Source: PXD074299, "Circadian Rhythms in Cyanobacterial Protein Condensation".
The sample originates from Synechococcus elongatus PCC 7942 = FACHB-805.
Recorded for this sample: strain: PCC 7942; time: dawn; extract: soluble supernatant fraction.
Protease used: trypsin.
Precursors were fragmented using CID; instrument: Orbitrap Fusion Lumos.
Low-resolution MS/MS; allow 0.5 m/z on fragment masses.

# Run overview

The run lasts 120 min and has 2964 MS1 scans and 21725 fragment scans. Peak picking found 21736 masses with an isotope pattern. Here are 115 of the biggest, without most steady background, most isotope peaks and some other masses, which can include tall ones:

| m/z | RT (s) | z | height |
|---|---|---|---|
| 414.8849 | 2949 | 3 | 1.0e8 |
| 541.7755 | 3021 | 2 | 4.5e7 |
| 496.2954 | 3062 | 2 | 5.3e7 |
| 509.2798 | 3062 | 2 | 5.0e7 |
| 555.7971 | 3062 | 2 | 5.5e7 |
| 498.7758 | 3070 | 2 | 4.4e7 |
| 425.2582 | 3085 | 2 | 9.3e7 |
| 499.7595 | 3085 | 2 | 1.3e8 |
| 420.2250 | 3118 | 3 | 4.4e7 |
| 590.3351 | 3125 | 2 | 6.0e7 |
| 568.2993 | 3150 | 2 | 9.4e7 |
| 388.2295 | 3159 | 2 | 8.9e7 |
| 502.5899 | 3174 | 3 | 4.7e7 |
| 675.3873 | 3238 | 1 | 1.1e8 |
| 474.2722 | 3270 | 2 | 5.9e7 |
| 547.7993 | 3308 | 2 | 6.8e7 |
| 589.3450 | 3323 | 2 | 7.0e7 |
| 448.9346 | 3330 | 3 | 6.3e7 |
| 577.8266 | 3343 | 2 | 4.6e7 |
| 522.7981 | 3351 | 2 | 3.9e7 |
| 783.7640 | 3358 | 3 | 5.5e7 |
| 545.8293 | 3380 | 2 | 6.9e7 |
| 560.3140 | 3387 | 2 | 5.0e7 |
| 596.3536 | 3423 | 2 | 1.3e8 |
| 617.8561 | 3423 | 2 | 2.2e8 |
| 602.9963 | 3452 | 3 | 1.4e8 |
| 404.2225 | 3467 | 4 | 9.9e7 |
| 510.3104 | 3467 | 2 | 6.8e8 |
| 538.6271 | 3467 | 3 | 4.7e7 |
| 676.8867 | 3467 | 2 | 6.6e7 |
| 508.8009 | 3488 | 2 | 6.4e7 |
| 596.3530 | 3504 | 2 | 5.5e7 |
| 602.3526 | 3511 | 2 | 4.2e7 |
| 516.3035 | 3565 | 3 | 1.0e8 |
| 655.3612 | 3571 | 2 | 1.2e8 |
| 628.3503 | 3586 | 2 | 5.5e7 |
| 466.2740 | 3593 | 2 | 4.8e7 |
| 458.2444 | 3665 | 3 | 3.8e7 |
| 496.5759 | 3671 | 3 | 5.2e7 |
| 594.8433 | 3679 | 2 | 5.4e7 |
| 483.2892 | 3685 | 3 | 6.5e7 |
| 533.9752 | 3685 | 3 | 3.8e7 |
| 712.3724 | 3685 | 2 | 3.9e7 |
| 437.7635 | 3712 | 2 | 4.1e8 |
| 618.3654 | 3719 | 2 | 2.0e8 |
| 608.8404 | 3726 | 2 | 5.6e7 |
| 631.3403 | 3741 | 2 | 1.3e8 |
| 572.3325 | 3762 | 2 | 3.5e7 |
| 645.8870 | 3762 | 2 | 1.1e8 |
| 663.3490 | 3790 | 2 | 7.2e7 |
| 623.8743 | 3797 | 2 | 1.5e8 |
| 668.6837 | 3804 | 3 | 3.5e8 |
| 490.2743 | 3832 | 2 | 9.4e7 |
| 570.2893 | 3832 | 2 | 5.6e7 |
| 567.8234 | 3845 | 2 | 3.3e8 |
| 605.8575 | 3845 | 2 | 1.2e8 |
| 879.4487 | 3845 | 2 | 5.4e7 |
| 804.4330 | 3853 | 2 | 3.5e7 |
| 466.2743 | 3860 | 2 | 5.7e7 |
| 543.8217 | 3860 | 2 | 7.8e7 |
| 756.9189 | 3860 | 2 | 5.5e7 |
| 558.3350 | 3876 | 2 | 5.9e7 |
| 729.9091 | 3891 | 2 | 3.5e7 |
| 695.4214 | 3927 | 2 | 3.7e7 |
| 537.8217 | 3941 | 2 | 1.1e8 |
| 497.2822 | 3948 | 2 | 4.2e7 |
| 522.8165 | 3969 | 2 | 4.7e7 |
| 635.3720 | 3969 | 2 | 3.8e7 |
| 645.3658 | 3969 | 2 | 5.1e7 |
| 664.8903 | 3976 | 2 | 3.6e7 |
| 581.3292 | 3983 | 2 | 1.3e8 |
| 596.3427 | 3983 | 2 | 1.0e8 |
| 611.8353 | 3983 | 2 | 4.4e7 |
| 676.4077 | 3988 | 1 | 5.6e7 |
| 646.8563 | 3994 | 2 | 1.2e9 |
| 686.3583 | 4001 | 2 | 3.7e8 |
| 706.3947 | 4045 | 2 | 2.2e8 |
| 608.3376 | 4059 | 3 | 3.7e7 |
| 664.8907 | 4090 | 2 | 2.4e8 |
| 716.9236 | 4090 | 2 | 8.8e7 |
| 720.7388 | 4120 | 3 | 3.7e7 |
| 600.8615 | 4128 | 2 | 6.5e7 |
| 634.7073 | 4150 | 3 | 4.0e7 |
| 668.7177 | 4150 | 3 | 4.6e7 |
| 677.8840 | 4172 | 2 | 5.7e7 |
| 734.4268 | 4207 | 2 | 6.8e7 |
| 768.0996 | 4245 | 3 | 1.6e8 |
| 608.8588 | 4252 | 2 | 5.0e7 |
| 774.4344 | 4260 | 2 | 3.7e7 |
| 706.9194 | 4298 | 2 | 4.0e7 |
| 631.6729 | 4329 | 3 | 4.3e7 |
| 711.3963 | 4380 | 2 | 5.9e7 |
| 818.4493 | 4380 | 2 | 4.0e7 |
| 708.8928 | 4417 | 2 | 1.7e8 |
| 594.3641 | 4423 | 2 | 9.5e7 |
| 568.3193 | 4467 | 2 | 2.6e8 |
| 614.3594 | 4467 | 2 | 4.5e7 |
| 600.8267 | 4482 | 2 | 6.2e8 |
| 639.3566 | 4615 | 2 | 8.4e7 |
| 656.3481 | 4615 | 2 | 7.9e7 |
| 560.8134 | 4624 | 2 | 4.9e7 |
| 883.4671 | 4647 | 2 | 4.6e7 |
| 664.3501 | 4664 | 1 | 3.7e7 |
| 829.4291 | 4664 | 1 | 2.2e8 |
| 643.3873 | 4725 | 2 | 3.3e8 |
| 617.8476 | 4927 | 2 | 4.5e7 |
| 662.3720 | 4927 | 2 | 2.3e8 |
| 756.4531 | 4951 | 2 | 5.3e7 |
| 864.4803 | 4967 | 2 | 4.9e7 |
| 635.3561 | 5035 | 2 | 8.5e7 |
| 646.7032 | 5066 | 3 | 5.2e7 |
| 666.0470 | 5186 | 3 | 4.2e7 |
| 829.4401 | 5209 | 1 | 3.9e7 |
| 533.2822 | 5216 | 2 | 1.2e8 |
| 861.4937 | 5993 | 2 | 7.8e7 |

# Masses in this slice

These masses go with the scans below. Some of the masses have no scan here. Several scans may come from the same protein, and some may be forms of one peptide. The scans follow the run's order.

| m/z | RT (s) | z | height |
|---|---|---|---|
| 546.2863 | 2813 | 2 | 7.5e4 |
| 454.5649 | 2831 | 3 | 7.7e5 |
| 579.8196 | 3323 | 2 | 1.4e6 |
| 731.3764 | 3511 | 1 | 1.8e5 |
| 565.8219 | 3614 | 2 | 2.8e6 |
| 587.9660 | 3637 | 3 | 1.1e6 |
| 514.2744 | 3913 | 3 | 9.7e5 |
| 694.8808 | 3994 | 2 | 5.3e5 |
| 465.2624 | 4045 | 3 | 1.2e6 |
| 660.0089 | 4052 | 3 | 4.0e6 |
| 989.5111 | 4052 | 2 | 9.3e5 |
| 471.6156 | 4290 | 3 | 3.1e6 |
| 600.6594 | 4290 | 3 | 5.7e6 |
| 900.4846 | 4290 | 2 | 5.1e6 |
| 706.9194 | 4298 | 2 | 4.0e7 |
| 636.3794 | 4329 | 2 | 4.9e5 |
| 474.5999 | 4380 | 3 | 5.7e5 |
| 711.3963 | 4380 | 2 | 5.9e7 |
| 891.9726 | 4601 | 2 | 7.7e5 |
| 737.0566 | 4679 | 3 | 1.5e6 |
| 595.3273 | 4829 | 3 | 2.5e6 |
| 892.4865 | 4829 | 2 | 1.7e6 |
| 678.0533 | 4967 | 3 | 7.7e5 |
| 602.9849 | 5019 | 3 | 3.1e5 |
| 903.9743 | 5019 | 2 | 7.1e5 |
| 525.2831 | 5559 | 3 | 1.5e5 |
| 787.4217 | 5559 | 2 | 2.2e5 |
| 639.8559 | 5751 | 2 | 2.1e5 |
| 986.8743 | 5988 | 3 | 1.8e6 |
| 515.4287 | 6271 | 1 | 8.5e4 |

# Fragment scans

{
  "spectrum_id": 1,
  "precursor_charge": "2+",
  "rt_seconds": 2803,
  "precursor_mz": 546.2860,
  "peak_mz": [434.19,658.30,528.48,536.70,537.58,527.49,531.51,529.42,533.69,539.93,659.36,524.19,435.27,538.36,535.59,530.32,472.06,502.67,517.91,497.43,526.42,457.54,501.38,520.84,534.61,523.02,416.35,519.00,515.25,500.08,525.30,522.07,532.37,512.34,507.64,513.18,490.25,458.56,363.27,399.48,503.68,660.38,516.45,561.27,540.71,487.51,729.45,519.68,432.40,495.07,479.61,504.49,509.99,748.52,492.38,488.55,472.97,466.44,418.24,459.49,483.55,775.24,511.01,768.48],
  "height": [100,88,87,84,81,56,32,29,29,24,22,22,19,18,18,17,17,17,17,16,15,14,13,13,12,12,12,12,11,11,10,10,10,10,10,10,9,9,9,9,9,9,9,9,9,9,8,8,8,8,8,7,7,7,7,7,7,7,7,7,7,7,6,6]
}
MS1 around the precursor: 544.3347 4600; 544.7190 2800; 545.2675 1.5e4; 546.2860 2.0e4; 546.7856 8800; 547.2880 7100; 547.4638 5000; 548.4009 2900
Assigned peaks:
* 363.27 = y3 +TSR
* 434.19 = y4 +A
* 748.52 = y7 +QAN(deam)
* 472.06 = b2 +(tmt)-NQ
* 658.30 = b4 +AN(deam)
* 729.45 = b5 +A
* 515.25 = a3
* 435.27 = y4 M+1
* 472.97 = b2 M+1
* 659.36 = b4 M+1
Possible identities:
1. (tmt)-NQAN(deam)ATSR, 0.90
Protein: UDP-N-acetylmuramoylalanine--D-glutamate ligase (murD, Q31MM2)

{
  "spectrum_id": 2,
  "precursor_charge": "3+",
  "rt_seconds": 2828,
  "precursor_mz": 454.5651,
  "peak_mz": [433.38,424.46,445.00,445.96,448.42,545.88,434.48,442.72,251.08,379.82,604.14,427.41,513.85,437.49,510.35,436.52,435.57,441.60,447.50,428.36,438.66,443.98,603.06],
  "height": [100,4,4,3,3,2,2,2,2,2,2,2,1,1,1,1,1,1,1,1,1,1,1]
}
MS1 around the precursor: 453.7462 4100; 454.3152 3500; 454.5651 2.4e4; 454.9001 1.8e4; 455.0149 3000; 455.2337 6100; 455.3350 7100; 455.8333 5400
Assigned peaks:
* 251.08 = b2(2+) +(tmt)-RD
* 545.88 = b8(2+)
Possible identities:
1. (tmt)-RDQEGGM(ox)APR, 0.90
Protein: Single-stranded DNA-binding protein (Synpcc7942_0301, Q31RI6)

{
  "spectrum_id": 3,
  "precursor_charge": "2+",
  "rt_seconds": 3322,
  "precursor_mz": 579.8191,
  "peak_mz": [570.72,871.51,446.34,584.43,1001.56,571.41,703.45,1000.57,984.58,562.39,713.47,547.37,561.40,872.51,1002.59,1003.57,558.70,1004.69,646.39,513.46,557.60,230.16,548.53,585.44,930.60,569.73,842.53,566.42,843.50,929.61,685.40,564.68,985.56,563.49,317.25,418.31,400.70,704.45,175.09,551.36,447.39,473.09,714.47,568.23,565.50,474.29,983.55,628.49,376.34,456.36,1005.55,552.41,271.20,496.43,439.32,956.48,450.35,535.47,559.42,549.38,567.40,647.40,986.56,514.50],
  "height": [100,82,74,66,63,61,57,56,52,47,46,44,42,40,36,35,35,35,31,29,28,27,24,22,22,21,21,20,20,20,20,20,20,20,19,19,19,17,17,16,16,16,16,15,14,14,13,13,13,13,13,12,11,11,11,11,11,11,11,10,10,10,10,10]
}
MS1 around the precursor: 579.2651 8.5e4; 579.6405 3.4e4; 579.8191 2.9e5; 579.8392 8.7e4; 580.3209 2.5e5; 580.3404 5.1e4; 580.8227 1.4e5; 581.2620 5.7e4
Assigned peaks:
* 175.09 = y1 +R
* 456.36 = y4 +PAL
* 513.46 = y5 +G
* 584.43 = y6 +A
* 713.47 = y7 +E
* 842.53 = y8 +E
* 317.25 = b1 +(tmt)-S
* 446.34 = b2 +E
* 646.39 = b4 +EA
* 703.45 = b5 +G
* 871.51 = b7 +PA
* 984.58 = b8 +L
* 271.20 = y2-NH3
* 439.32 = y4-NH3
* 685.40 = b5-H2O
* 418.31 = a2
* 547.37 = a3
* 570.72 = p-H2O(2+)
* 447.39 = b2 M+1
* 514.50 = y5 M+1
* 585.44 = y6 M+1
* 647.40 = b4 M+1
* 704.45 = b5 M+1
* 714.47 = y7 M+1
* 872.51 = b7 M+1
* 985.56 = b8 M+1
Possible identities:
1. (tmt)-SEEAGPALR, 0.99
Protein: AB hydrolase-1 domain-containing protein (Synpcc7942_2433, Q31KF6)

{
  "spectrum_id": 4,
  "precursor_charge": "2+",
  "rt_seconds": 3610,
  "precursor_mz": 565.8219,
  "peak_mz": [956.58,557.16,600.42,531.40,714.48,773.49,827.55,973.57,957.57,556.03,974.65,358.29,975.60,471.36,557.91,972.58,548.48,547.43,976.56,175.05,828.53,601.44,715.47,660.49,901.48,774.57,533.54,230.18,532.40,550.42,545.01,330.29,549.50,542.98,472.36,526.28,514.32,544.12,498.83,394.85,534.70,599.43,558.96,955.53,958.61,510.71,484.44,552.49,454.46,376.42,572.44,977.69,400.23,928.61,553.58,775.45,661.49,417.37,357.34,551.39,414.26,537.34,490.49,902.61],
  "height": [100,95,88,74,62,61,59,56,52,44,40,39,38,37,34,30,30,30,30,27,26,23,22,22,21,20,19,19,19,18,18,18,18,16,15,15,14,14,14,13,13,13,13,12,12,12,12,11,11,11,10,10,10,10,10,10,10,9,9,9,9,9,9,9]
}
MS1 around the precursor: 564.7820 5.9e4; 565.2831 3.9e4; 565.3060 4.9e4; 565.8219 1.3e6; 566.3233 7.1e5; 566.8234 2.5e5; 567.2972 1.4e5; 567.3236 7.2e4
Assigned peaks:
* 175.05 = y1 +R
* 417.37 = y3 +LE
* 531.40 = y4 +N
* 660.49 = y5 +E
* 773.49 = y6 +L
* 358.29 = b1 +(tmt)-Q
* 471.36 = b2 +L
* 600.42 = b3 +E
* 714.48 = b4 +N
* 827.55 = b5 +L
* 956.58 = b6 +E
* 400.23 = y3-NH3
* 514.32 = y4-NH3
* 330.29 = a1
* 572.44 = a3
* 928.61 = a6
* 557.16 = p-H2O(2+)
* 472.36 = b2 M+1
* 532.40 = y4 M+1
* 601.44 = b3 M+1
* 661.49 = y5 M+1
* 715.47 = b4 M+1
* 774.57 = y6 M+1
* 828.53 = b5 M+1
* 957.57 = b6 M+1
Possible identities:
1. (tmt)-QLENLER, 0.99
Protein: histidine kinase (Synpcc7942_2282, Q31KV7)

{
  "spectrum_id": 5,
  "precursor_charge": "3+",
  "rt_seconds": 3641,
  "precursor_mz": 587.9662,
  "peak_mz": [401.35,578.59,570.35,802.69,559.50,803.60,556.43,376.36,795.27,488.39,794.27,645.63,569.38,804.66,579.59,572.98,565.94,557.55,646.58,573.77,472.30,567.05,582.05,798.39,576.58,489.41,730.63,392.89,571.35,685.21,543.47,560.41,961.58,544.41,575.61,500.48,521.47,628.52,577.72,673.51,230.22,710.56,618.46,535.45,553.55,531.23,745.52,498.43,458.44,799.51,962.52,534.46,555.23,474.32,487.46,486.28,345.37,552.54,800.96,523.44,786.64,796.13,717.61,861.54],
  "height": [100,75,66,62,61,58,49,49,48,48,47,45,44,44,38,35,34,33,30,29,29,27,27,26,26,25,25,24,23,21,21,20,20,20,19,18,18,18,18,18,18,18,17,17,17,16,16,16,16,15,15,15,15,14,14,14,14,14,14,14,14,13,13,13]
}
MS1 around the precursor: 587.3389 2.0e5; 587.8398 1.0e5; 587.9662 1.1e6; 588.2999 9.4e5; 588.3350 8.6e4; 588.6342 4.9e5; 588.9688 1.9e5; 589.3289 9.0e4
Assigned peaks:
* 531.23 = y4
* 645.63 = y5 +N
* 401.35 = y6(2+) +R
* 710.56 = y11(2+)
* 745.52 = b4
* 961.58 = b6 +TD
* 673.51 = b9(2+) +RNN
* 730.63 = b10(2+) +N
* 794.27 = b11(2+) +Q
* 472.30 = b2 or b6-H2O(2+)
* 559.50 = b3 or b7(2+)
* 962.52 = b6 M+1
Possible identities:
1. (tmt)-IESWTDRNNNQR, 0.99
Protein: Single-stranded DNA-binding protein (Synpcc7942_0301, Q31RI6)

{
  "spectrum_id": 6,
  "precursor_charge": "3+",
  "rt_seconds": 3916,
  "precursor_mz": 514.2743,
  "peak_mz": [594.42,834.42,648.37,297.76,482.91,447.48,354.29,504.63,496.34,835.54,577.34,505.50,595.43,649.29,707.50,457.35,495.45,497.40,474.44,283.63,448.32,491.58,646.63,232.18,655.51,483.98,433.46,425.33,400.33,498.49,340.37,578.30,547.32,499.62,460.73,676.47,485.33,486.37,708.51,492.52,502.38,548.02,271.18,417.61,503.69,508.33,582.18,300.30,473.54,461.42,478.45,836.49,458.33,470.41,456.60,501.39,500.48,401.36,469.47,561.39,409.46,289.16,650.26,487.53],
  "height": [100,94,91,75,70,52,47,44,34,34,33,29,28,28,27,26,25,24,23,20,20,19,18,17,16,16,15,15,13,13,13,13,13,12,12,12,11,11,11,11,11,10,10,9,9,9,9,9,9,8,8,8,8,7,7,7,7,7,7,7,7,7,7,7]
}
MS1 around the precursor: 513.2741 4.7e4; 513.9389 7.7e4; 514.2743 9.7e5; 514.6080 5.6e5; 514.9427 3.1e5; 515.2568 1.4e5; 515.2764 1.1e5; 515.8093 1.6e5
Assigned peaks:
* 232.18 = y2 +GR
* 448.32 = y4 +SE
* 577.34 = y5 +E
* 289.16 = y5(2+)
* 648.37 = y6 +A
* 834.42 = y7 +W
* 474.44 = y8(2+) +I
* 400.33 = b2 +(tmt)-LG
* 457.35 = b3 +G
* 594.42 = b4 +H
* 297.76 = b4(2+)
* 707.50 = b5 +I
* 354.29 = b5(2+)
* 447.48 = b6(2+) +W
* 482.91 = b7(2+) +A
* 547.32 = b8(2+) +E
* 655.51 = b10(2+) +SE
* 508.33 = p-H2O(3+)
* 458.33 = b3 M+1
* 578.30 = y5 M+1
* 595.43 = b4 M+1
* 649.29 = y6 M+1
* 708.51 = b5 M+1
* 835.54 = y7 M+1
Possible identities:
1. (tmt)-LGGHIWAESEGR, 0.99
Protein: histidine kinase (Synpcc7942_2282, Q31KV7)

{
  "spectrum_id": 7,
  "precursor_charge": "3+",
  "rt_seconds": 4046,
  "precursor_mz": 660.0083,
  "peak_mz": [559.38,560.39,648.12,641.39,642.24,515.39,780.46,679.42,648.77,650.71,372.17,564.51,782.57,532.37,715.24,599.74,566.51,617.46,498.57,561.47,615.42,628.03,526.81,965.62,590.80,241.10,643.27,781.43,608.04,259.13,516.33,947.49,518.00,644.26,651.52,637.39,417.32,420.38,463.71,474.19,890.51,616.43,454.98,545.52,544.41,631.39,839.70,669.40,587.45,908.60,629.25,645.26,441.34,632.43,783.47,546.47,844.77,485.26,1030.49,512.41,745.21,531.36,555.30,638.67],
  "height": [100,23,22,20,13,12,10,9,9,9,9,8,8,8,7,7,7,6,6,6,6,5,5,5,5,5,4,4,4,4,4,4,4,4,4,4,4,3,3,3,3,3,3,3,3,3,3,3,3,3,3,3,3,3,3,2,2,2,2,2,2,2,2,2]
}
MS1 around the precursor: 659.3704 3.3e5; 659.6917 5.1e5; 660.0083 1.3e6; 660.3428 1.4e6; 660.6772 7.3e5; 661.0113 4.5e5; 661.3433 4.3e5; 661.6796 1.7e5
Assigned peaks:
* 417.32 = y3 +QNR
* 532.37 = y4 +D
* 679.42 = y5 +F
* 780.46 = y6 +T
* 965.62 = y9 +GGA
* 515.39 = b3 +(tmt)-LTA
* 669.40 = b5 +PG
* 782.57 = b6 +I
* 839.70 = b7 +G
* 564.51 = b11(2+)
* 650.71 = b13(2+) +AT
* 890.51 = y8-H2O
* 516.33 = b3 M+1
* 781.43 = y6 M+1
* 783.47 = b6 M+1
Possible identities:
1. (tmt)-LTAPGIGSSGGATFDQNR, 0.99
Protein: Aluminum resistance protein-like (Synpcc7942_2562, Q54763)

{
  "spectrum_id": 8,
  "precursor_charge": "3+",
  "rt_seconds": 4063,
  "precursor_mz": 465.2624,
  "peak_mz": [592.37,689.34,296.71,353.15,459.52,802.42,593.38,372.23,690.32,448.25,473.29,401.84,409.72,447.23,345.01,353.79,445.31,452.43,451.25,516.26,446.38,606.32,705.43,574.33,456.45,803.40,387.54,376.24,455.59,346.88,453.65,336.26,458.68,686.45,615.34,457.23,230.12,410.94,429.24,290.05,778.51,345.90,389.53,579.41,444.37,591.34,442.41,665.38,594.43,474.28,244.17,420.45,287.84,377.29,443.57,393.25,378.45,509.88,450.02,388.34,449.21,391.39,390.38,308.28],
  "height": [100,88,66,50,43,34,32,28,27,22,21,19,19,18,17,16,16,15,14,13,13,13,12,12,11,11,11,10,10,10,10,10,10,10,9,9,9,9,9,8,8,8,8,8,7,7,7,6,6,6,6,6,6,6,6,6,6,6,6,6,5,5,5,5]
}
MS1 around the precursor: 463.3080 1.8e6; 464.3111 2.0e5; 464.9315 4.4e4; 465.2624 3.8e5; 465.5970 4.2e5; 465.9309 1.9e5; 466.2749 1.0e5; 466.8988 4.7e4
Assigned peaks:
* 376.24 = y1 +K(tmt)
* 592.37 = y3 +SE
* 296.71 = y3(2+)
* 705.43 = y4 +L
* 353.15 = y4(2+)
* 689.34 = b4
* 802.42 = b5 +L
* 401.84 = b5(2+)
* 445.31 = b6(2+) +S
* 574.33 = y3-H2O
* 459.52 = p-H2O(3+)
* 593.38 = y3 M+1
* 690.32 = b4 M+1
* 803.40 = b5 M+1
Possible identities:
1. (tmt)-EWSGLSEK(tmt), 0.85
Protein: Response regulator receiver domain protein (CheY-like) (Synpcc7942_0855, Q31PY4)

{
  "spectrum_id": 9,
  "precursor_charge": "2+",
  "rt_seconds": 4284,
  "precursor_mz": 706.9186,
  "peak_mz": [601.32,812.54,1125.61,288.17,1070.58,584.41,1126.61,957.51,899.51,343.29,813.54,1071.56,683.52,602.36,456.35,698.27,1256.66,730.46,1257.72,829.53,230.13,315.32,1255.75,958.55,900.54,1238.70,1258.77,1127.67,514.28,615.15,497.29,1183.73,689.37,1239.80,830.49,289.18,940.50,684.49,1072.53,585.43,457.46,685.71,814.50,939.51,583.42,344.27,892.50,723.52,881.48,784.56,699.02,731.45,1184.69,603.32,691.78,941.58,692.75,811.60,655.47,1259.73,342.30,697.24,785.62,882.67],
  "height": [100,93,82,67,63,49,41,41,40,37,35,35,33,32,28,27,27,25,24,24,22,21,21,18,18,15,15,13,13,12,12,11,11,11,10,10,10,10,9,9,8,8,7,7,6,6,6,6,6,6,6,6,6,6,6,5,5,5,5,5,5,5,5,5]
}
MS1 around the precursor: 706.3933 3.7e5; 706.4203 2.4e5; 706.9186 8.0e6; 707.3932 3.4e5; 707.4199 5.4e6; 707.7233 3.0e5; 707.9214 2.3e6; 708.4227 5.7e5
Assigned peaks:
* 288.17 = y2 +LR
* 514.28 = y4 +PE
* 601.32 = y5 +S
* 730.46 = y6 +E
* 829.53 = y7 +V
* 957.51 = y8 +Q
* 1070.58 = y9 +I
* 343.29 = b1 +(tmt)-I
* 456.35 = b2 +I
* 584.41 = b3 +Q
* 683.52 = b4 +V
* 812.54 = b5 +E
* 899.51 = b6 +S
* 1125.61 = b8 +PE
* 1238.70 = b9 +L
* 497.29 = y4-NH3
* 583.42 = y5-H2O
* 939.51 = y8-H2O
* 940.50 = y8-NH3
* 881.48 = b6-H2O
* 315.32 = a1
* 655.47 = a4
* 784.56 = a5
* 457.46 = b2 M+1
* 585.43 = b3 M+1
* 602.36 = y5 M+1
* 684.49 = b4 M+1
* 731.45 = y6 M+1
* 813.54 = b5 M+1
* 830.49 = y7 M+1
* 900.54 = b6 M+1
* 941.58 = y8-NH3 M+1
* 958.55 = y8 M+1
* 1071.56 = y9 M+1
* 1126.61 = b8 M+1
* 1239.80 = b9 M+1
Possible identities:
1. (tmt)-IIQVESPELR, 0.99
Protein: Nitroreductase (Synpcc7942_1659, Q31MN0)

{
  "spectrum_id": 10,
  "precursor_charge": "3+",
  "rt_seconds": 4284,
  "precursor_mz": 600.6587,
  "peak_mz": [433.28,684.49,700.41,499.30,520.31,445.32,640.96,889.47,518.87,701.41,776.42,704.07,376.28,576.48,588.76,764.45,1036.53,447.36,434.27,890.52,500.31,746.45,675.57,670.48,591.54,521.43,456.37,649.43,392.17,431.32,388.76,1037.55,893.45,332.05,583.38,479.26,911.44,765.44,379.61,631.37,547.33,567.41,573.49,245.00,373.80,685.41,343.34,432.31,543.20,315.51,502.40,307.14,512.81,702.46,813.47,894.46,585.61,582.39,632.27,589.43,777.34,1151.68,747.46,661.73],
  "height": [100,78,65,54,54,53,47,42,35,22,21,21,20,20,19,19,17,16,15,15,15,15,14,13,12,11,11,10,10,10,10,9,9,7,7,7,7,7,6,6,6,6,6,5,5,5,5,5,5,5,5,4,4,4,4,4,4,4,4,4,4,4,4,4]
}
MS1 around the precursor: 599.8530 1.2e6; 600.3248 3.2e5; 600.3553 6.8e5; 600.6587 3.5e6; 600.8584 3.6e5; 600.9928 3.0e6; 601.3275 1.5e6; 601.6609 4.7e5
Assigned peaks:
* 376.28 = y1 +K(tmt)
* 433.28 = y2 +G
* 520.31 = y3 +S
* 649.43 = y4 +E
* 764.45 = y5 +D
* 911.44 = y6 +F
* 456.37 = y6(2+)
* 512.81 = y7(2+) +I
* 343.34 = b1 +(tmt)-L
* 547.33 = b3 +GM(ox)
* 776.42 = b5 +TQ
* 388.76 = b5(2+)
* 889.47 = b6 +I
* 445.32 = b6(2+)
* 1036.53 = b7 +F
* 518.87 = b7(2+)
* 1151.68 = b8 +D
* 576.48 = b8(2+)
* 640.96 = b9(2+) +E
* 684.49 = b10(2+) +S
* 502.40 = y3-H2O
* 746.45 = y5-H2O
* 893.45 = y6-H2O
* 447.36 = y6-H2O(2+)
* 567.41 = b8-H2O(2+)
* 675.57 = b10-H2O(2+)
* 704.07 = b11-H2O(2+)
* 434.27 = y2 M+1
* 521.43 = y3 M+1
* 747.46 = y5-H2O M+1
* 765.44 = y5 M+1
* 777.34 = b5 M+1
* 890.52 = b6 M+1
* 1037.55 = b7 M+1
Possible identities:
1. (tmt)-LGM(ox)TQIFDESGK(tmt), 0.99
Protein: Large ribosomal subunit protein uL3 (rplC, Q31L07)

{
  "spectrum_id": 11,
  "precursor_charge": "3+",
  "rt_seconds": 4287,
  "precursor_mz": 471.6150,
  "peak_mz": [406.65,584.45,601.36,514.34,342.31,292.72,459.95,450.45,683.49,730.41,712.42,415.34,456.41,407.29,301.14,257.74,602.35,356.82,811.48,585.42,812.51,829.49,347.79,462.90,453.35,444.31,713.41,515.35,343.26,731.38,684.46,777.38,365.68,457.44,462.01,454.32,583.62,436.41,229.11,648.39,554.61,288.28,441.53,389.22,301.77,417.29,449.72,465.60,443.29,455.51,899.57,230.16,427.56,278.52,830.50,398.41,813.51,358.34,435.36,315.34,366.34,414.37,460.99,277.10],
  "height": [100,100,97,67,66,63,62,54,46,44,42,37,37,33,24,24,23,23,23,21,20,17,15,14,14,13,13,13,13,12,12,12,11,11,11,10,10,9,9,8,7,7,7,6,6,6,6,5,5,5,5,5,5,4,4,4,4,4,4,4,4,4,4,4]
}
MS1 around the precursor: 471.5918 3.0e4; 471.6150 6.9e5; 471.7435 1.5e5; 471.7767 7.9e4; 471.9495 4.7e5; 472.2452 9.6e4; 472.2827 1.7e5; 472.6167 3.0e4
Same neutral mass as scan 9, at another charge and at about the same time. Recurring here: that scan's b3, b4, b6, y2, y4, y5, y6 and y7.
Assigned peaks:
* 288.28 = y2 +LR
* 417.29 = y3 +E
* 514.34 = y4 +P
* 257.74 = y4(2+)
* 601.36 = y5 +S
* 301.14 = y5(2+)
* 730.41 = y6 +E
* 365.68 = y6(2+)
* 829.49 = y7 +V
* 415.34 = y7(2+)
* 456.41 = b2 +(tmt)-II
* 584.45 = b3 +Q
* 683.49 = b4 +V
* 406.65 = b5(2+) +E
* 899.57 = b6 +S
* 450.45 = b6(2+)
* 356.82 = y6-H2O(2+)
* 811.48 = y7-H2O
* 315.34 = a1
* 457.44 = b2 M+1
* 515.35 = y4 M+1
* 585.42 = b3 M+1
* 602.35 = y5 M+1
* 684.46 = b4 M+1
* 731.38 = y6 M+1
* 830.50 = y7 M+1
Possible identities:
1. (tmt)-IIQVESPELR, 0.99
Protein: Nitroreductase (Synpcc7942_1659, Q31MN0)

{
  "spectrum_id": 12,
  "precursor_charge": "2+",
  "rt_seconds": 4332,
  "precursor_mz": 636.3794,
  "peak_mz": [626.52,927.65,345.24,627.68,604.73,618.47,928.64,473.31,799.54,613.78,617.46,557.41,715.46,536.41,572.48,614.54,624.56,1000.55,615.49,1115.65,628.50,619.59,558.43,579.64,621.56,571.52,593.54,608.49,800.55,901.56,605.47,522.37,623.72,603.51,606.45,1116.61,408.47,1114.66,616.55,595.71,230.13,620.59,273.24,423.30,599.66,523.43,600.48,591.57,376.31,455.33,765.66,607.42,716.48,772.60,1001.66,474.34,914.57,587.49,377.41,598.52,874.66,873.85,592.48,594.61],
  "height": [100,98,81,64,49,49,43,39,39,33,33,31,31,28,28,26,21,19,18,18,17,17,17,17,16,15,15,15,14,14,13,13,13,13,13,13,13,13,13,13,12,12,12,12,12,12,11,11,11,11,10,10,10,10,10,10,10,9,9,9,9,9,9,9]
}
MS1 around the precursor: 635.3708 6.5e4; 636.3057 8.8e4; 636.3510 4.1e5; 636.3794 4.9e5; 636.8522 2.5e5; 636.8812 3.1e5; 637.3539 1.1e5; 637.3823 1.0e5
Assigned peaks:
* 927.65 = y8
* 571.52 = b3 +(tmt)-N(deam)IL
* 345.24 = y3 or b1
* 928.64 = y8 M+1
Possible identities:
1. (tmt)-N(deam)ILLNEGIR, 0.15
2. (tmt)-LLRGEEGLR, 0.15
3. (tmt)-NILLN(deam)EGIR, 0.10
Protein: Photosystem II D2 protein (psbD1, P11005) (or a close relative), if the peptide is right

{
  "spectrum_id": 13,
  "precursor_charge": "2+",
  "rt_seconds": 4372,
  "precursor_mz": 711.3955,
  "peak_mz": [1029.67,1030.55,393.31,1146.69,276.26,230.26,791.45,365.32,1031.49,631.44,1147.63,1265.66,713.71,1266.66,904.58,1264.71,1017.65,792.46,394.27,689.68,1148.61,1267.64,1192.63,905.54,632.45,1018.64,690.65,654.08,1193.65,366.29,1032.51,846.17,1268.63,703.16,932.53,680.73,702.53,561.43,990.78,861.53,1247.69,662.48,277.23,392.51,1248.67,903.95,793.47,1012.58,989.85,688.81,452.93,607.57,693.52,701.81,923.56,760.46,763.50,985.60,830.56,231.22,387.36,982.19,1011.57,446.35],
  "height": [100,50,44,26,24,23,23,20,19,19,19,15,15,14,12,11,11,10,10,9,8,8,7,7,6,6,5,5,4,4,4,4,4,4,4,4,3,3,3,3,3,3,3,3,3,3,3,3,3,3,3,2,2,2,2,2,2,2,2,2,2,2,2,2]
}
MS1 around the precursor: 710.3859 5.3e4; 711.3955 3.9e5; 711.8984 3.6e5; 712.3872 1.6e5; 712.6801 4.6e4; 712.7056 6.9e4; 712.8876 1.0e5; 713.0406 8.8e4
Assigned peaks:
* 276.26 = y2 +TR
* 631.44 = y5 +LLE
* 760.46 = y6 +E
* 861.53 = y7 +T
* 932.53 = y8 +A
* 1029.67 = y9 +P
* 393.31 = b1 +(tmt)-Y
* 561.43 = b3 +PA
* 662.48 = b4 +T
* 791.45 = b5 +E
* 904.58 = b6 +L
* 1017.65 = b7 +L
* 1146.69 = b8 +E
* 1247.69 = b9 +T
* 387.36 = y3-H2O
* 1011.57 = y9-H2O
* 1012.58 = y9-NH3
* 365.32 = a1
* 763.50 = a5
* 702.53 = p-H2O(2+)
* 394.27 = b1 M+1
* 632.45 = y5 M+1
* 792.46 = b5 M+1
* 905.54 = b6 M+1
* 1018.64 = b7 M+1
* 1030.55 = y9 M+1
* 1147.63 = b8 M+1
* 1248.67 = b9 M+1
Possible identities:
1. (tmt)-YPATELLETR, 0.99
Protein: Nitroreductase (Synpcc7942_1659, Q31MN0)

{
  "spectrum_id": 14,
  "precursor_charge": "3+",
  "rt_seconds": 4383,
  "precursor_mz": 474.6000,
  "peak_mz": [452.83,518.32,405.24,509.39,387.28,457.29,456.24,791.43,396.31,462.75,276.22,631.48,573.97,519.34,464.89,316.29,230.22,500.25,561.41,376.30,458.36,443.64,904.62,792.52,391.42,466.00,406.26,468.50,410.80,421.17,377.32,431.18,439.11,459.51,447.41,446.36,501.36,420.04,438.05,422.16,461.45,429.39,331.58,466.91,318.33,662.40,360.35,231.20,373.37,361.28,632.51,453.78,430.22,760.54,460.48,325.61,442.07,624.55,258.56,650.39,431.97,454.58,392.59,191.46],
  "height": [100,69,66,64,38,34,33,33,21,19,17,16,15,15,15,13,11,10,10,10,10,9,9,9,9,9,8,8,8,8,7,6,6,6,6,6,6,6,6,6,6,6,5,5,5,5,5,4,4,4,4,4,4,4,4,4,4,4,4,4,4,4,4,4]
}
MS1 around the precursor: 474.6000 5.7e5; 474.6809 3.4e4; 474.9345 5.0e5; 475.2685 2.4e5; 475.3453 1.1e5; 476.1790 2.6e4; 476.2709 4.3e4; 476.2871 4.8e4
The same neutral mass as scan 13, at another charge and at about the same time. Shared peaks include that scan's b3, b4, b5, b6, y2, y5 and y6.
Assigned peaks:
* 276.22 = y2 +TR
* 405.24 = y3 +E
* 518.32 = y4 +L
* 631.48 = y5 +L
* 316.29 = y5(2+)
* 760.54 = y6 +E
* 561.41 = b3 +(tmt)-YPA
* 662.40 = b4 +T
* 791.43 = b5 +E
* 396.31 = b5(2+)
* 904.62 = b6 +L
* 452.83 = b6(2+)
* 509.39 = b7(2+) +L
* 573.97 = b8(2+) +E
* 624.55 = b9(2+) +T
* 387.28 = b5-H2O(2+) or y3-H2O
* 500.25 = y4-H2O or b7-H2O(2+)
* 406.26 = y3 M+1
* 519.34 = y4 M+1
* 632.51 = y5 M+1
* 792.52 = b5 M+1
Possible identities:
1. (tmt)-YPATELLETR, 0.99
Protein: Nitroreductase (Synpcc7942_1659, Q31MN0)

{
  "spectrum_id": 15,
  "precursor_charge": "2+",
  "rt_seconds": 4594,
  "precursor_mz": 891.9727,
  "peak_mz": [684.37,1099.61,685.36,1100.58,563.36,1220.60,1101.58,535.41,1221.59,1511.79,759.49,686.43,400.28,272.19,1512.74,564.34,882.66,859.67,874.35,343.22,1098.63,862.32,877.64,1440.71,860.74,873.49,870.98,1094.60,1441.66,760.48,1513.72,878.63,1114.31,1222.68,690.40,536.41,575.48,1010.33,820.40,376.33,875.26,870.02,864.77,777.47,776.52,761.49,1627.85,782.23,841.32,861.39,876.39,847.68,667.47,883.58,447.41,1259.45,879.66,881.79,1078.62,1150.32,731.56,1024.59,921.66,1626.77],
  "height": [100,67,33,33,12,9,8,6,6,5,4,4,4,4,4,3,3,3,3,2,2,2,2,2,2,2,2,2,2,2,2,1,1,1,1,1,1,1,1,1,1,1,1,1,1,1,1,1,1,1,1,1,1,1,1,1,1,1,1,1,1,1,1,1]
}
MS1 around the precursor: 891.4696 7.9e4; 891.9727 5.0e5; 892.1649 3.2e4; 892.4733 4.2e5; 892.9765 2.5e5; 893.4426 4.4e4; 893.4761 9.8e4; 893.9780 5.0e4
Assigned peaks:
* 272.19 = y2 +PR
* 684.37 = y5 +PWE
* 1220.60 = y10
* 1440.71 = y12 +GY
* 343.22 = b1 +(tmt)-L
* 400.28 = b2 +G
* 563.36 = b3 +Y
* 759.49 = b5 +PV
* 1099.61 = b8 +QPD
* 1511.79 = b11 +PWE
* 535.41 = a3
* 859.67 = a6
* 564.34 = b3 M+1
* 685.36 = y5 M+1
* 760.48 = b5 M+1
* 1100.58 = b8 M+1
* 1221.59 = y10 M+1
* 1441.66 = y12 M+1
* 1512.74 = b11 M+1
Possible identities:
1. (tmt)-LGYPVQPDPWEPR, 0.99
Protein: Aluminum resistance protein-like (Synpcc7942_2562, Q54763)

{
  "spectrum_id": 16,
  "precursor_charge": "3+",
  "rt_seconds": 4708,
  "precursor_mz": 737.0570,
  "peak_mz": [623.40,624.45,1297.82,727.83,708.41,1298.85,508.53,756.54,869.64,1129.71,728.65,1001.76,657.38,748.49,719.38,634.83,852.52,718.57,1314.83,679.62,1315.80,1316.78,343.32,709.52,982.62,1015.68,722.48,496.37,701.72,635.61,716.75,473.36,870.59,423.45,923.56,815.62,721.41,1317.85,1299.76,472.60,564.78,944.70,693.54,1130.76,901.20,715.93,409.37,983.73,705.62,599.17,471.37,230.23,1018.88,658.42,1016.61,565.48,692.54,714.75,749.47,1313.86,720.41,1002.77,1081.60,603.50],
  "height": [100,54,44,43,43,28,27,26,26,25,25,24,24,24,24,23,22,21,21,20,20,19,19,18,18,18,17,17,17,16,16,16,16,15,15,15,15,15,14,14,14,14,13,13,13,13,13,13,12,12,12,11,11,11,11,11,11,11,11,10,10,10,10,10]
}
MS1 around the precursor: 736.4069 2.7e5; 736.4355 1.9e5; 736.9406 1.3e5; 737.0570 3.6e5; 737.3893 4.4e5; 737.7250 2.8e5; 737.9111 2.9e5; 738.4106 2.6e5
Assigned peaks:
* 409.37 = y3 +PHR
* 496.37 = y4 +S
* 852.52 = y7 +LDQ
* 923.56 = y8 +A
* 1081.60 = y10 +SA
* 748.49 = b5
* 944.70 = b7 +PV
* 1015.68 = b8 +A
* 564.78 = b9(2+) +L
* 679.62 = b12(2+) +SAA
* 901.20 = b16(2+)
* 721.41 = y6-H2O
* 722.48 = y6-NH3 or y14-H2O(2+)
* 749.47 = b5 M+1
* 1016.61 = b8 M+1
Possible identities:
1. (tmt)-AGQFDPVALSAALDQSPHR, 0.90
Protein: NADP-dependent oxidoreductase domain-containing protein (Synpcc7942_1747, Q31ME2)

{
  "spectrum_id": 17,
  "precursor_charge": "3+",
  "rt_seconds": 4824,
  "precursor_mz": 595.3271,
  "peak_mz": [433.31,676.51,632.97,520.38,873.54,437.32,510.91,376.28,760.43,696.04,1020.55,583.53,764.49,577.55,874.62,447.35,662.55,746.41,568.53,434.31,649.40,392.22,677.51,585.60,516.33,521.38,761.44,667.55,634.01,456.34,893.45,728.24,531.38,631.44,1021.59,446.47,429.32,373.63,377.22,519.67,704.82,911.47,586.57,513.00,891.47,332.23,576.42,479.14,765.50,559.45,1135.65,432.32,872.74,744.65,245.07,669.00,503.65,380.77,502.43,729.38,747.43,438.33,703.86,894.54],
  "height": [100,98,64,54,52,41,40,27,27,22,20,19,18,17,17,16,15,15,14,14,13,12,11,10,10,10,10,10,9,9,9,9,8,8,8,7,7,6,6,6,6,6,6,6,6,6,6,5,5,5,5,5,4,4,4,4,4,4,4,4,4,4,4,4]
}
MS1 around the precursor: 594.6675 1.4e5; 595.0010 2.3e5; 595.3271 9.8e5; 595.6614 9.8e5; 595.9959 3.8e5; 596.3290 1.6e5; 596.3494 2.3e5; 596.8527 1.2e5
Relative to scan 10, the neutral mass is about 15.99 Da lighter. Recurring here: scan 10's y1, y2, y3, y4, y5, y6, y6(2+) and y7(2+). Moved by the same mass, divided by the ion's charge: that scan's b3 to 531.38, b5 to 760.43, b6 to 873.54, b6(2+) to 437.32, b7 to 1020.55.
Assigned peaks:
* 376.28 = y1 +K(tmt)
* 433.31 = y2 +G
* 520.38 = y3 +S
* 649.40 = y4 +E
* 764.49 = y5 +D
* 911.47 = y6 +F
* 456.34 = y6(2+)
* 513.00 = y7(2+) +I
* 531.38 = b3 +(tmt)-LGM
* 760.43 = b5 +TQ
* 873.54 = b6 +I
* 437.32 = b6(2+)
* 1020.55 = b7 +F
* 510.91 = b7(2+)
* 1135.65 = b8 +D
* 568.53 = b8(2+)
* 632.97 = b9(2+) +E
* 676.51 = b10(2+) +S
* 704.82 = b11(2+) +G
* 631.44 = y4-H2O
* 746.41 = y5-H2O
* 893.45 = y6-H2O
* 447.35 = y6-H2O(2+)
* 559.45 = b8-H2O(2+)
* 667.55 = b10-H2O(2+)
* 696.04 = b11-H2O(2+)
* 377.22 = y1 M+1
* 434.31 = y2 M+1
* 521.38 = y3 M+1
* 761.44 = b5 M+1
* 765.50 = y5 M+1
* 874.62 = b6 M+1
* 894.54 = y6-H2O M+1
* 1021.59 = b7 M+1
Possible identities:
1. (tmt)-LGMTQIFDESGK(tmt), 0.99
Protein: Large ribosomal subunit protein uL3 (rplC, Q31L07)

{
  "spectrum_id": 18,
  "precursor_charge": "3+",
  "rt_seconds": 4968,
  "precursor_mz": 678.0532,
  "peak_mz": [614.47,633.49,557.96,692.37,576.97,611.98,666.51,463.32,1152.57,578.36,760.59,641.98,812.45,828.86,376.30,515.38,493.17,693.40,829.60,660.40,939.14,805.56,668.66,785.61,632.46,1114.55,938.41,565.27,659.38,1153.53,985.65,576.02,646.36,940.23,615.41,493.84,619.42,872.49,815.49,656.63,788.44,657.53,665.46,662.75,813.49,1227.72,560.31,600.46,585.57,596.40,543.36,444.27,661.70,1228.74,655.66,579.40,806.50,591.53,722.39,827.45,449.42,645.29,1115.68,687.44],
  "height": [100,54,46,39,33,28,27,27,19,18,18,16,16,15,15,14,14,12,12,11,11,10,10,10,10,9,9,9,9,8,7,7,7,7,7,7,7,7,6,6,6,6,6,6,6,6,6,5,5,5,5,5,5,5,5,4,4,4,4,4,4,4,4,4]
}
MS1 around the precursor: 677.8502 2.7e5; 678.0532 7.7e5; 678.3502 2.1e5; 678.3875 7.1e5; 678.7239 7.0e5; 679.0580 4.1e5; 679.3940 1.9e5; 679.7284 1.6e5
Assigned peaks:
* 376.30 = y1 +K(tmt)
* 463.32 = y2 +S
* 578.36 = y3 +D
* 692.37 = y4 +N
* 805.56 = y5 +I
* 687.44 = b4
* 815.49 = b5 +Q
* 872.49 = b6 +G
* 985.65 = b7 +I
* 493.17 = b7(2+)
* 1114.55 = b8 +E
* 557.96 = b8(2+)
* 1227.72 = b9 +L
* 614.47 = b9(2+)
* 785.61 = b12(2+) +IND
* 828.86 = b13(2+) +S
* 560.31 = y3-H2O
* 788.44 = y5-NH3
* 515.38 = y7-H2O(2+)
* 659.38 = a4
* 579.40 = y3 M+1
* 693.40 = y4 M+1
* 806.50 = y5 M+1
* 1115.68 = b8 M+1
* 1228.74 = b9 M+1
Possible identities:
1. (tmt)-VATWQGIELINDSK(tmt), 0.99
Protein: UDP-N-acetylmuramoylalanine--D-glutamate ligase (murD, Q31MM2)

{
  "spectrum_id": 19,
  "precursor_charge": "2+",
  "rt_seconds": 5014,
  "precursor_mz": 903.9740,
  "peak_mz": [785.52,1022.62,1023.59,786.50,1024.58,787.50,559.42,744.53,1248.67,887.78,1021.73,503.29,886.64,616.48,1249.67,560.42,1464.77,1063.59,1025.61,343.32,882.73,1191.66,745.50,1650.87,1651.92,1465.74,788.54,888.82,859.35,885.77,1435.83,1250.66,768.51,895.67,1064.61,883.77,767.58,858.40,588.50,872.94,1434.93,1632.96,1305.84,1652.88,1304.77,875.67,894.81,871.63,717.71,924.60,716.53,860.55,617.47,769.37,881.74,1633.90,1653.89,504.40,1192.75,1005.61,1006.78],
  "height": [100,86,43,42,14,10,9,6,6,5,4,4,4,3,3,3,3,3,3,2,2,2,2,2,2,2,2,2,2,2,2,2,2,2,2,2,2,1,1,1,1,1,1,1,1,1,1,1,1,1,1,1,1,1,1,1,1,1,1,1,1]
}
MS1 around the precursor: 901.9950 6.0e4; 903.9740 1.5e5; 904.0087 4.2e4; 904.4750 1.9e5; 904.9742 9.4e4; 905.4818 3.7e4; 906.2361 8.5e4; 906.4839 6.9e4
Assigned peaks:
* 559.42 = y4
* 785.52 = y6 +PE
* 1063.59 = y8 +YD
* 1191.66 = y9 +Q
* 1464.77 = y11 +C(cam)L
* 343.32 = b1 +(tmt)-L
* 503.29 = b2 +C(cam)
* 616.48 = b3 +L
* 744.53 = b4 +Q
* 1022.62 = b6 +YD
* 1248.67 = b8 +PE
* 504.40 = b2 M+1
* 560.42 = y4 M+1
* 617.47 = b3 M+1
* 745.50 = b4 M+1
* 786.50 = y6 M+1
* 1023.59 = b6 M+1
* 1064.61 = y8 M+1
* 1192.75 = y9 M+1
* 1249.67 = b8 M+1
* 1465.74 = y11 M+1
Possible identities:
1. (tmt)-LC(cam)LQYDPEWVVR, 0.99
Protein: Phycobilisome maturation protein (cpcF, Q44116)

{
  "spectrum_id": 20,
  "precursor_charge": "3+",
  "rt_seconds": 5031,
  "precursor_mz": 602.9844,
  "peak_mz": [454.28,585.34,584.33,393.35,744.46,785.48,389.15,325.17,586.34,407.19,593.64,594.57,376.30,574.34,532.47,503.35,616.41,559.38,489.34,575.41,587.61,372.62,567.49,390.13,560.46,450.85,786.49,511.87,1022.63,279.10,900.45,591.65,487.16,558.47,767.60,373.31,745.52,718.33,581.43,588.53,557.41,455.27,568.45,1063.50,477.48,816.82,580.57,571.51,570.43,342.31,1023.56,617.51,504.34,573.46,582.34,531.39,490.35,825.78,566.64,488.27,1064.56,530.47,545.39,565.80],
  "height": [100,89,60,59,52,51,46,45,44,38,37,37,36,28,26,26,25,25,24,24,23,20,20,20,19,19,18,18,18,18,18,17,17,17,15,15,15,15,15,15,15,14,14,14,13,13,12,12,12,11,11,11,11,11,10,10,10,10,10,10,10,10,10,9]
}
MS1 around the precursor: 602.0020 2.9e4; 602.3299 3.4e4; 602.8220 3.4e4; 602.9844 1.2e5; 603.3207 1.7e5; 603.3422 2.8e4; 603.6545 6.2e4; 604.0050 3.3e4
Same neutral mass as scan 19, at another charge and at about the same time. Recurring here: that scan's b2, b3, b4, b6, y4, y6 and y8.
Assigned peaks:
* 373.31 = y3 +VVR
* 559.38 = y4 +W
* 785.48 = y6 +PE
* 393.35 = y6(2+)
* 900.45 = y7 +D
* 450.85 = y7(2+)
* 1063.50 = y8 +Y
* 532.47 = y8(2+)
* 503.35 = b2 +(tmt)-LC(cam)
* 616.41 = b3 +L
* 744.46 = b4 +Q
* 454.28 = b5(2+) +Y
* 1022.63 = b6 +D
* 511.87 = b6(2+)
* 767.60 = b10(2+)
* 504.34 = b2 M+1
* 617.51 = b3 M+1
* 745.52 = b4 M+1
* 786.49 = y6 M+1
* 1023.56 = b6 M+1
* 1064.56 = y8 M+1
Possible identities:
1. (tmt)-LC(cam)LQYDPEWVVR, 0.99
Protein: Phycobilisome maturation protein (cpcF, Q44116)

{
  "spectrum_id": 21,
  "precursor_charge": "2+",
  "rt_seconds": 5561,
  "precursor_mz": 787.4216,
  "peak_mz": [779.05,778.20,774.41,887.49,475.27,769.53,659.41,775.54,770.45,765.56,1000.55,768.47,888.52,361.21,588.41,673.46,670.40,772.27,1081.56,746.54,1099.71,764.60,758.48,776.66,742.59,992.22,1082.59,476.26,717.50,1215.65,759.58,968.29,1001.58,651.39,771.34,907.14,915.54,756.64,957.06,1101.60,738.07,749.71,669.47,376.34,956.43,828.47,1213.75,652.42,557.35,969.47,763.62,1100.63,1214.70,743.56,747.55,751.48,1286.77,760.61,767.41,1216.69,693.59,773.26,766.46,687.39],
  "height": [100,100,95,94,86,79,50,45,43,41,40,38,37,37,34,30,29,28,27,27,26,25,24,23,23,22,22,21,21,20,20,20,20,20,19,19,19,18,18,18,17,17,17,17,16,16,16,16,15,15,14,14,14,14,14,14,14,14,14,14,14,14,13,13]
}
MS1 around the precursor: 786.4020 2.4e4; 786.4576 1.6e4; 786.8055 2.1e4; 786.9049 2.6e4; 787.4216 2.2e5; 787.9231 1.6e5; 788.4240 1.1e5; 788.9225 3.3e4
Assigned peaks:
* 361.21 = y2 +WR
* 475.27 = y3 +N
* 588.41 = y4 +L
* 659.41 = y5 +A
* 774.41 = y6 +D
* 887.49 = y7 +L
* 1000.55 = y8 +L
* 1101.60 = y9 +T
* 1215.65 = y10 +N
* 1286.77 = y11 +A
* 693.59 = y12(2+) +V
* 687.39 = b7
* 915.54 = b9 +LD
* 1099.71 = b11 +AL
* 1213.75 = b12 +N
* 557.35 = b6-NH3
* 669.47 = b7-H2O
* 670.40 = b7-NH3
* 1081.56 = b11-H2O
* 778.20 = p-H2O(2+)
* 476.26 = y3 M+1
* 775.54 = y6 M+1
* 888.52 = y7 M+1
* 1001.58 = y8 M+1
* 1100.63 = b11 M+1
* 1214.70 = b12 M+1
* 1216.69 = y10 M+1
Possible identities:
1. STVANTLLDALNWR, 0.99
Protein: Nitroreductase (Synpcc7942_1659, Q31MN0)

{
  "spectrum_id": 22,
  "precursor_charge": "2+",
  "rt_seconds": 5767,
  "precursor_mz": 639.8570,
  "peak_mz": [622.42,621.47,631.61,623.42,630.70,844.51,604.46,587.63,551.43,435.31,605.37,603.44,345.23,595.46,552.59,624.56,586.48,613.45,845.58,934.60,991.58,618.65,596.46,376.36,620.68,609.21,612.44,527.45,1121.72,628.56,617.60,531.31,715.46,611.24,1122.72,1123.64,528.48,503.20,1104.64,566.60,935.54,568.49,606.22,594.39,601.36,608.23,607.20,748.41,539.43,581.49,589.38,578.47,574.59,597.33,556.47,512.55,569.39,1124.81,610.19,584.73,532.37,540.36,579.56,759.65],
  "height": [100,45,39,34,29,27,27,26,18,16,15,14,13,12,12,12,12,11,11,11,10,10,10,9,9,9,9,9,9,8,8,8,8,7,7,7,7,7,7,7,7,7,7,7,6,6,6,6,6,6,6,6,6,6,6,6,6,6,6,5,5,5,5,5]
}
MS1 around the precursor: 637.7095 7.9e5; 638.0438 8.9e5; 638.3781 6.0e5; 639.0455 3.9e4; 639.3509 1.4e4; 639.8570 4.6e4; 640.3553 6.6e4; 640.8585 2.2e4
Assigned peaks:
* 435.31 = y3 +FLR
* 748.41 = y6 +LAE
* 934.60 = y7 +W
* 345.23 = b1 +(tmt)-D
* 531.31 = b2 +W
* 715.46 = b4 +LA
* 844.51 = b5 +E
* 991.58 = b6 +F
* 1104.64 = b7 +L
* 845.58 = b5 M+1
* 935.54 = y7 M+1
Possible identities:
1. (tmt)-DWLAEFLR, 0.99
Protein: YprB ribonuclease H-like domain-containing protein (Synpcc7942_2051, Q31LI8)

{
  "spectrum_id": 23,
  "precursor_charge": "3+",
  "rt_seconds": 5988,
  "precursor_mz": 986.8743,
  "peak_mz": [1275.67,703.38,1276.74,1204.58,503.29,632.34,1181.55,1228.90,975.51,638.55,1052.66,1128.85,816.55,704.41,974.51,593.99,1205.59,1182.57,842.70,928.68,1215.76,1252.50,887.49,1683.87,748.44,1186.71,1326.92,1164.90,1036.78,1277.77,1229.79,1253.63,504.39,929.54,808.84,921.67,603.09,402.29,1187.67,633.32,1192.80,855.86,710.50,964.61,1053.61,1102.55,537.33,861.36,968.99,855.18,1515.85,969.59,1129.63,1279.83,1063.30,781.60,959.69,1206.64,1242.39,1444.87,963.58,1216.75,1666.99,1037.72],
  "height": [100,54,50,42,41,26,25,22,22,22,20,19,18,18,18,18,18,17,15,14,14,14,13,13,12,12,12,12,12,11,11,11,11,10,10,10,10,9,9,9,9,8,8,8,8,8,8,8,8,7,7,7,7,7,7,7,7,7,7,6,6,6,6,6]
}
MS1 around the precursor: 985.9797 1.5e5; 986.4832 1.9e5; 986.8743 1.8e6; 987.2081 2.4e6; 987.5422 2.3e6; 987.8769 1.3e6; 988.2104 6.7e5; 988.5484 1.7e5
Assigned peaks:
* 402.29 = y3 +LNR
* 503.29 = y4 +T
* 632.34 = y5 +E
* 703.38 = y6 +A
* 816.55 = y7 +I
* 887.49 = y8 +A
* 974.51 = y9 +S
* 1102.55 = y10 +Q
* 1215.76 = y11 +L
* 1444.87 = y13 +TQ
* 1515.85 = y14 +A
* 1683.87 = y16 +PA
* 842.70 = y16(2+)
* 748.44 = b6
* 861.36 = b7 +L
* 1204.58 = b10 +ETL
* 603.09 = b10(2+)
* 1275.67 = b11 +A
* 638.55 = b11(2+)
* 808.84 = b15(2+)
* 1036.78 = b19(2+)
* 1128.85 = b21(2+) +AI
* 1228.90 = b23(2+) +AE
* 1186.71 = b10-H2O
* 1063.30 = b20-H2O(2+)
* 1326.92 = b25-H2O(2+)
* 504.39 = y4 M+1
* 633.32 = y5 M+1
* 704.41 = y6 M+1
* 1187.67 = b10-H2O M+1
* 1205.59 = b10 M+1
* 1216.75 = y11 M+1
* 1276.74 = b11 M+1
Possible identities:
1. (tmt)-YAAAAALETLAPAATQLQSAIAETLNR, 0.99
Protein: Phycobilisome maturation protein (cpcF, Q44116)

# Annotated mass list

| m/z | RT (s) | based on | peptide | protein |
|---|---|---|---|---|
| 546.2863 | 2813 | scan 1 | (tmt)-NQAN(deam)ATSR | murD |
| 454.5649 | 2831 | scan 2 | (tmt)-RDQEGGM(ox)APR | Single-stranded DNA-binding protein (Q31RI6) |
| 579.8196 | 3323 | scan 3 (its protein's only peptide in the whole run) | (tmt)-SEEAGPALR | AB hydrolase-1 domain-containing protein (Q31KF6) (rests on one peptide) |
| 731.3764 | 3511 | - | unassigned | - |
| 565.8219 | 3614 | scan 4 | (tmt)-QLENLER | histidine kinase (Q31KV7) |
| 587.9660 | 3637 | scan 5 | (tmt)-IESWTDRNNNQR | Single-stranded DNA-binding protein (Q31RI6) |
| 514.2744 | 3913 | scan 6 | (tmt)-LGGHIWAESEGR | histidine kinase (Q31KV7) |
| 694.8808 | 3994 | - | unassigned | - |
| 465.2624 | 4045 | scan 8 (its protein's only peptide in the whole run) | (tmt)-EWSGLSEK(tmt) | Response regulator receiver domain protein (CheY-like) (Q31PY4) (rests on one peptide) |
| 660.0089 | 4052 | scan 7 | (tmt)-LTAPGIGSSGGATFDQNR | Aluminum resistance protein-like (Q54763) |
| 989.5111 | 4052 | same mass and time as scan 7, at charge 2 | (tmt)-LTAPGIGSSGGATFDQNR | Aluminum resistance protein-like (Q54763) |
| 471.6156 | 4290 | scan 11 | (tmt)-IIQVESPELR | Nitroreductase (Q31MN0) |
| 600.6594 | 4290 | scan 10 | (tmt)-LGM(ox)TQIFDESGK(tmt) | rplC |
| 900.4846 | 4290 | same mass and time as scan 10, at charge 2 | (tmt)-LGM(ox)TQIFDESGK(tmt) | rplC |
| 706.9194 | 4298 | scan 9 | (tmt)-IIQVESPELR | Nitroreductase (Q31MN0) |
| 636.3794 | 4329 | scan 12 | (tmt)-N(deam)ILLNEGIR (only a guess) | psbD1 (or a close relative), if the peptide is right |
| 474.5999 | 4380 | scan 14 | (tmt)-YPATELLETR | Nitroreductase (Q31MN0) |
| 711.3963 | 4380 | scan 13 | (tmt)-YPATELLETR | Nitroreductase (Q31MN0) |
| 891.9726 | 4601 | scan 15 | (tmt)-LGYPVQPDPWEPR | Aluminum resistance protein-like (Q54763) |
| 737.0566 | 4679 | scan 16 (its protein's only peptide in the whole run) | (tmt)-AGQFDPVALSAALDQSPHR | NADP-dependent oxidoreductase domain-containing protein (Q31ME2) (rests on one peptide) |
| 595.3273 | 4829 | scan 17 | (tmt)-LGMTQIFDESGK(tmt) | rplC |
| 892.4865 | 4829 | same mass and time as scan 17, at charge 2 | (tmt)-LGMTQIFDESGK(tmt) | rplC |
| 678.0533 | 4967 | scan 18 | (tmt)-VATWQGIELINDSK(tmt) | murD |
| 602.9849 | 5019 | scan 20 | (tmt)-LC(cam)LQYDPEWVVR | cpcF |
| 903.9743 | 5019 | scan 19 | (tmt)-LC(cam)LQYDPEWVVR | cpcF |
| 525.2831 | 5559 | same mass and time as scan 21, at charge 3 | STVANTLLDALNWR | Nitroreductase (Q31MN0) |
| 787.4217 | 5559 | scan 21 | STVANTLLDALNWR | Nitroreductase (Q31MN0) |
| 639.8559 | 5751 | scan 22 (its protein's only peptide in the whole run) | (tmt)-DWLAEFLR | YprB ribonuclease H-like domain-containing protein (Q31LI8) (rests on one peptide) |
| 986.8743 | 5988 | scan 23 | (tmt)-YAAAAALETLAPAATQLQSAIAETLNR | cpcF |
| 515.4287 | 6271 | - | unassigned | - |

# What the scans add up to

- Scans 1 and 18: 2 peptides of UDP-N-acetylmuramoylalanine--D-glutamate ligase (murD, Q31MM2). These scans cover residues 230-237 and 325-338 of its 463 residues.
- Scans 2 and 5: 2 peptides of Single-stranded DNA-binding protein (Synpcc7942_0301, Q31RI6). These scans cover residues 76-87 and 104-113 of its 120 residues.
- Scans 4 and 6: 2 peptides of histidine kinase (Synpcc7942_2282, Q31KV7). These scans cover residues 392-398 and 602-613 of its 637 residues.
- Scans 7 and 15: 2 peptides of Aluminum resistance protein-like (Synpcc7942_2562, Q54763). These scans cover residues 252-269 and 299-311 of its 409 residues.
- Scans 9, 11, 13, 14 and 21: 3 peptides of Nitroreductase (Synpcc7942_1659, Q31MN0). These scans cover residues 2-15, 53-62 and 206-215 of its 215 residues.
- Scans 19, 20 and 23: 2 peptides of Phycobilisome maturation protein (cpcF, Q44116). These scans cover residues 144-182 of its 207 residues.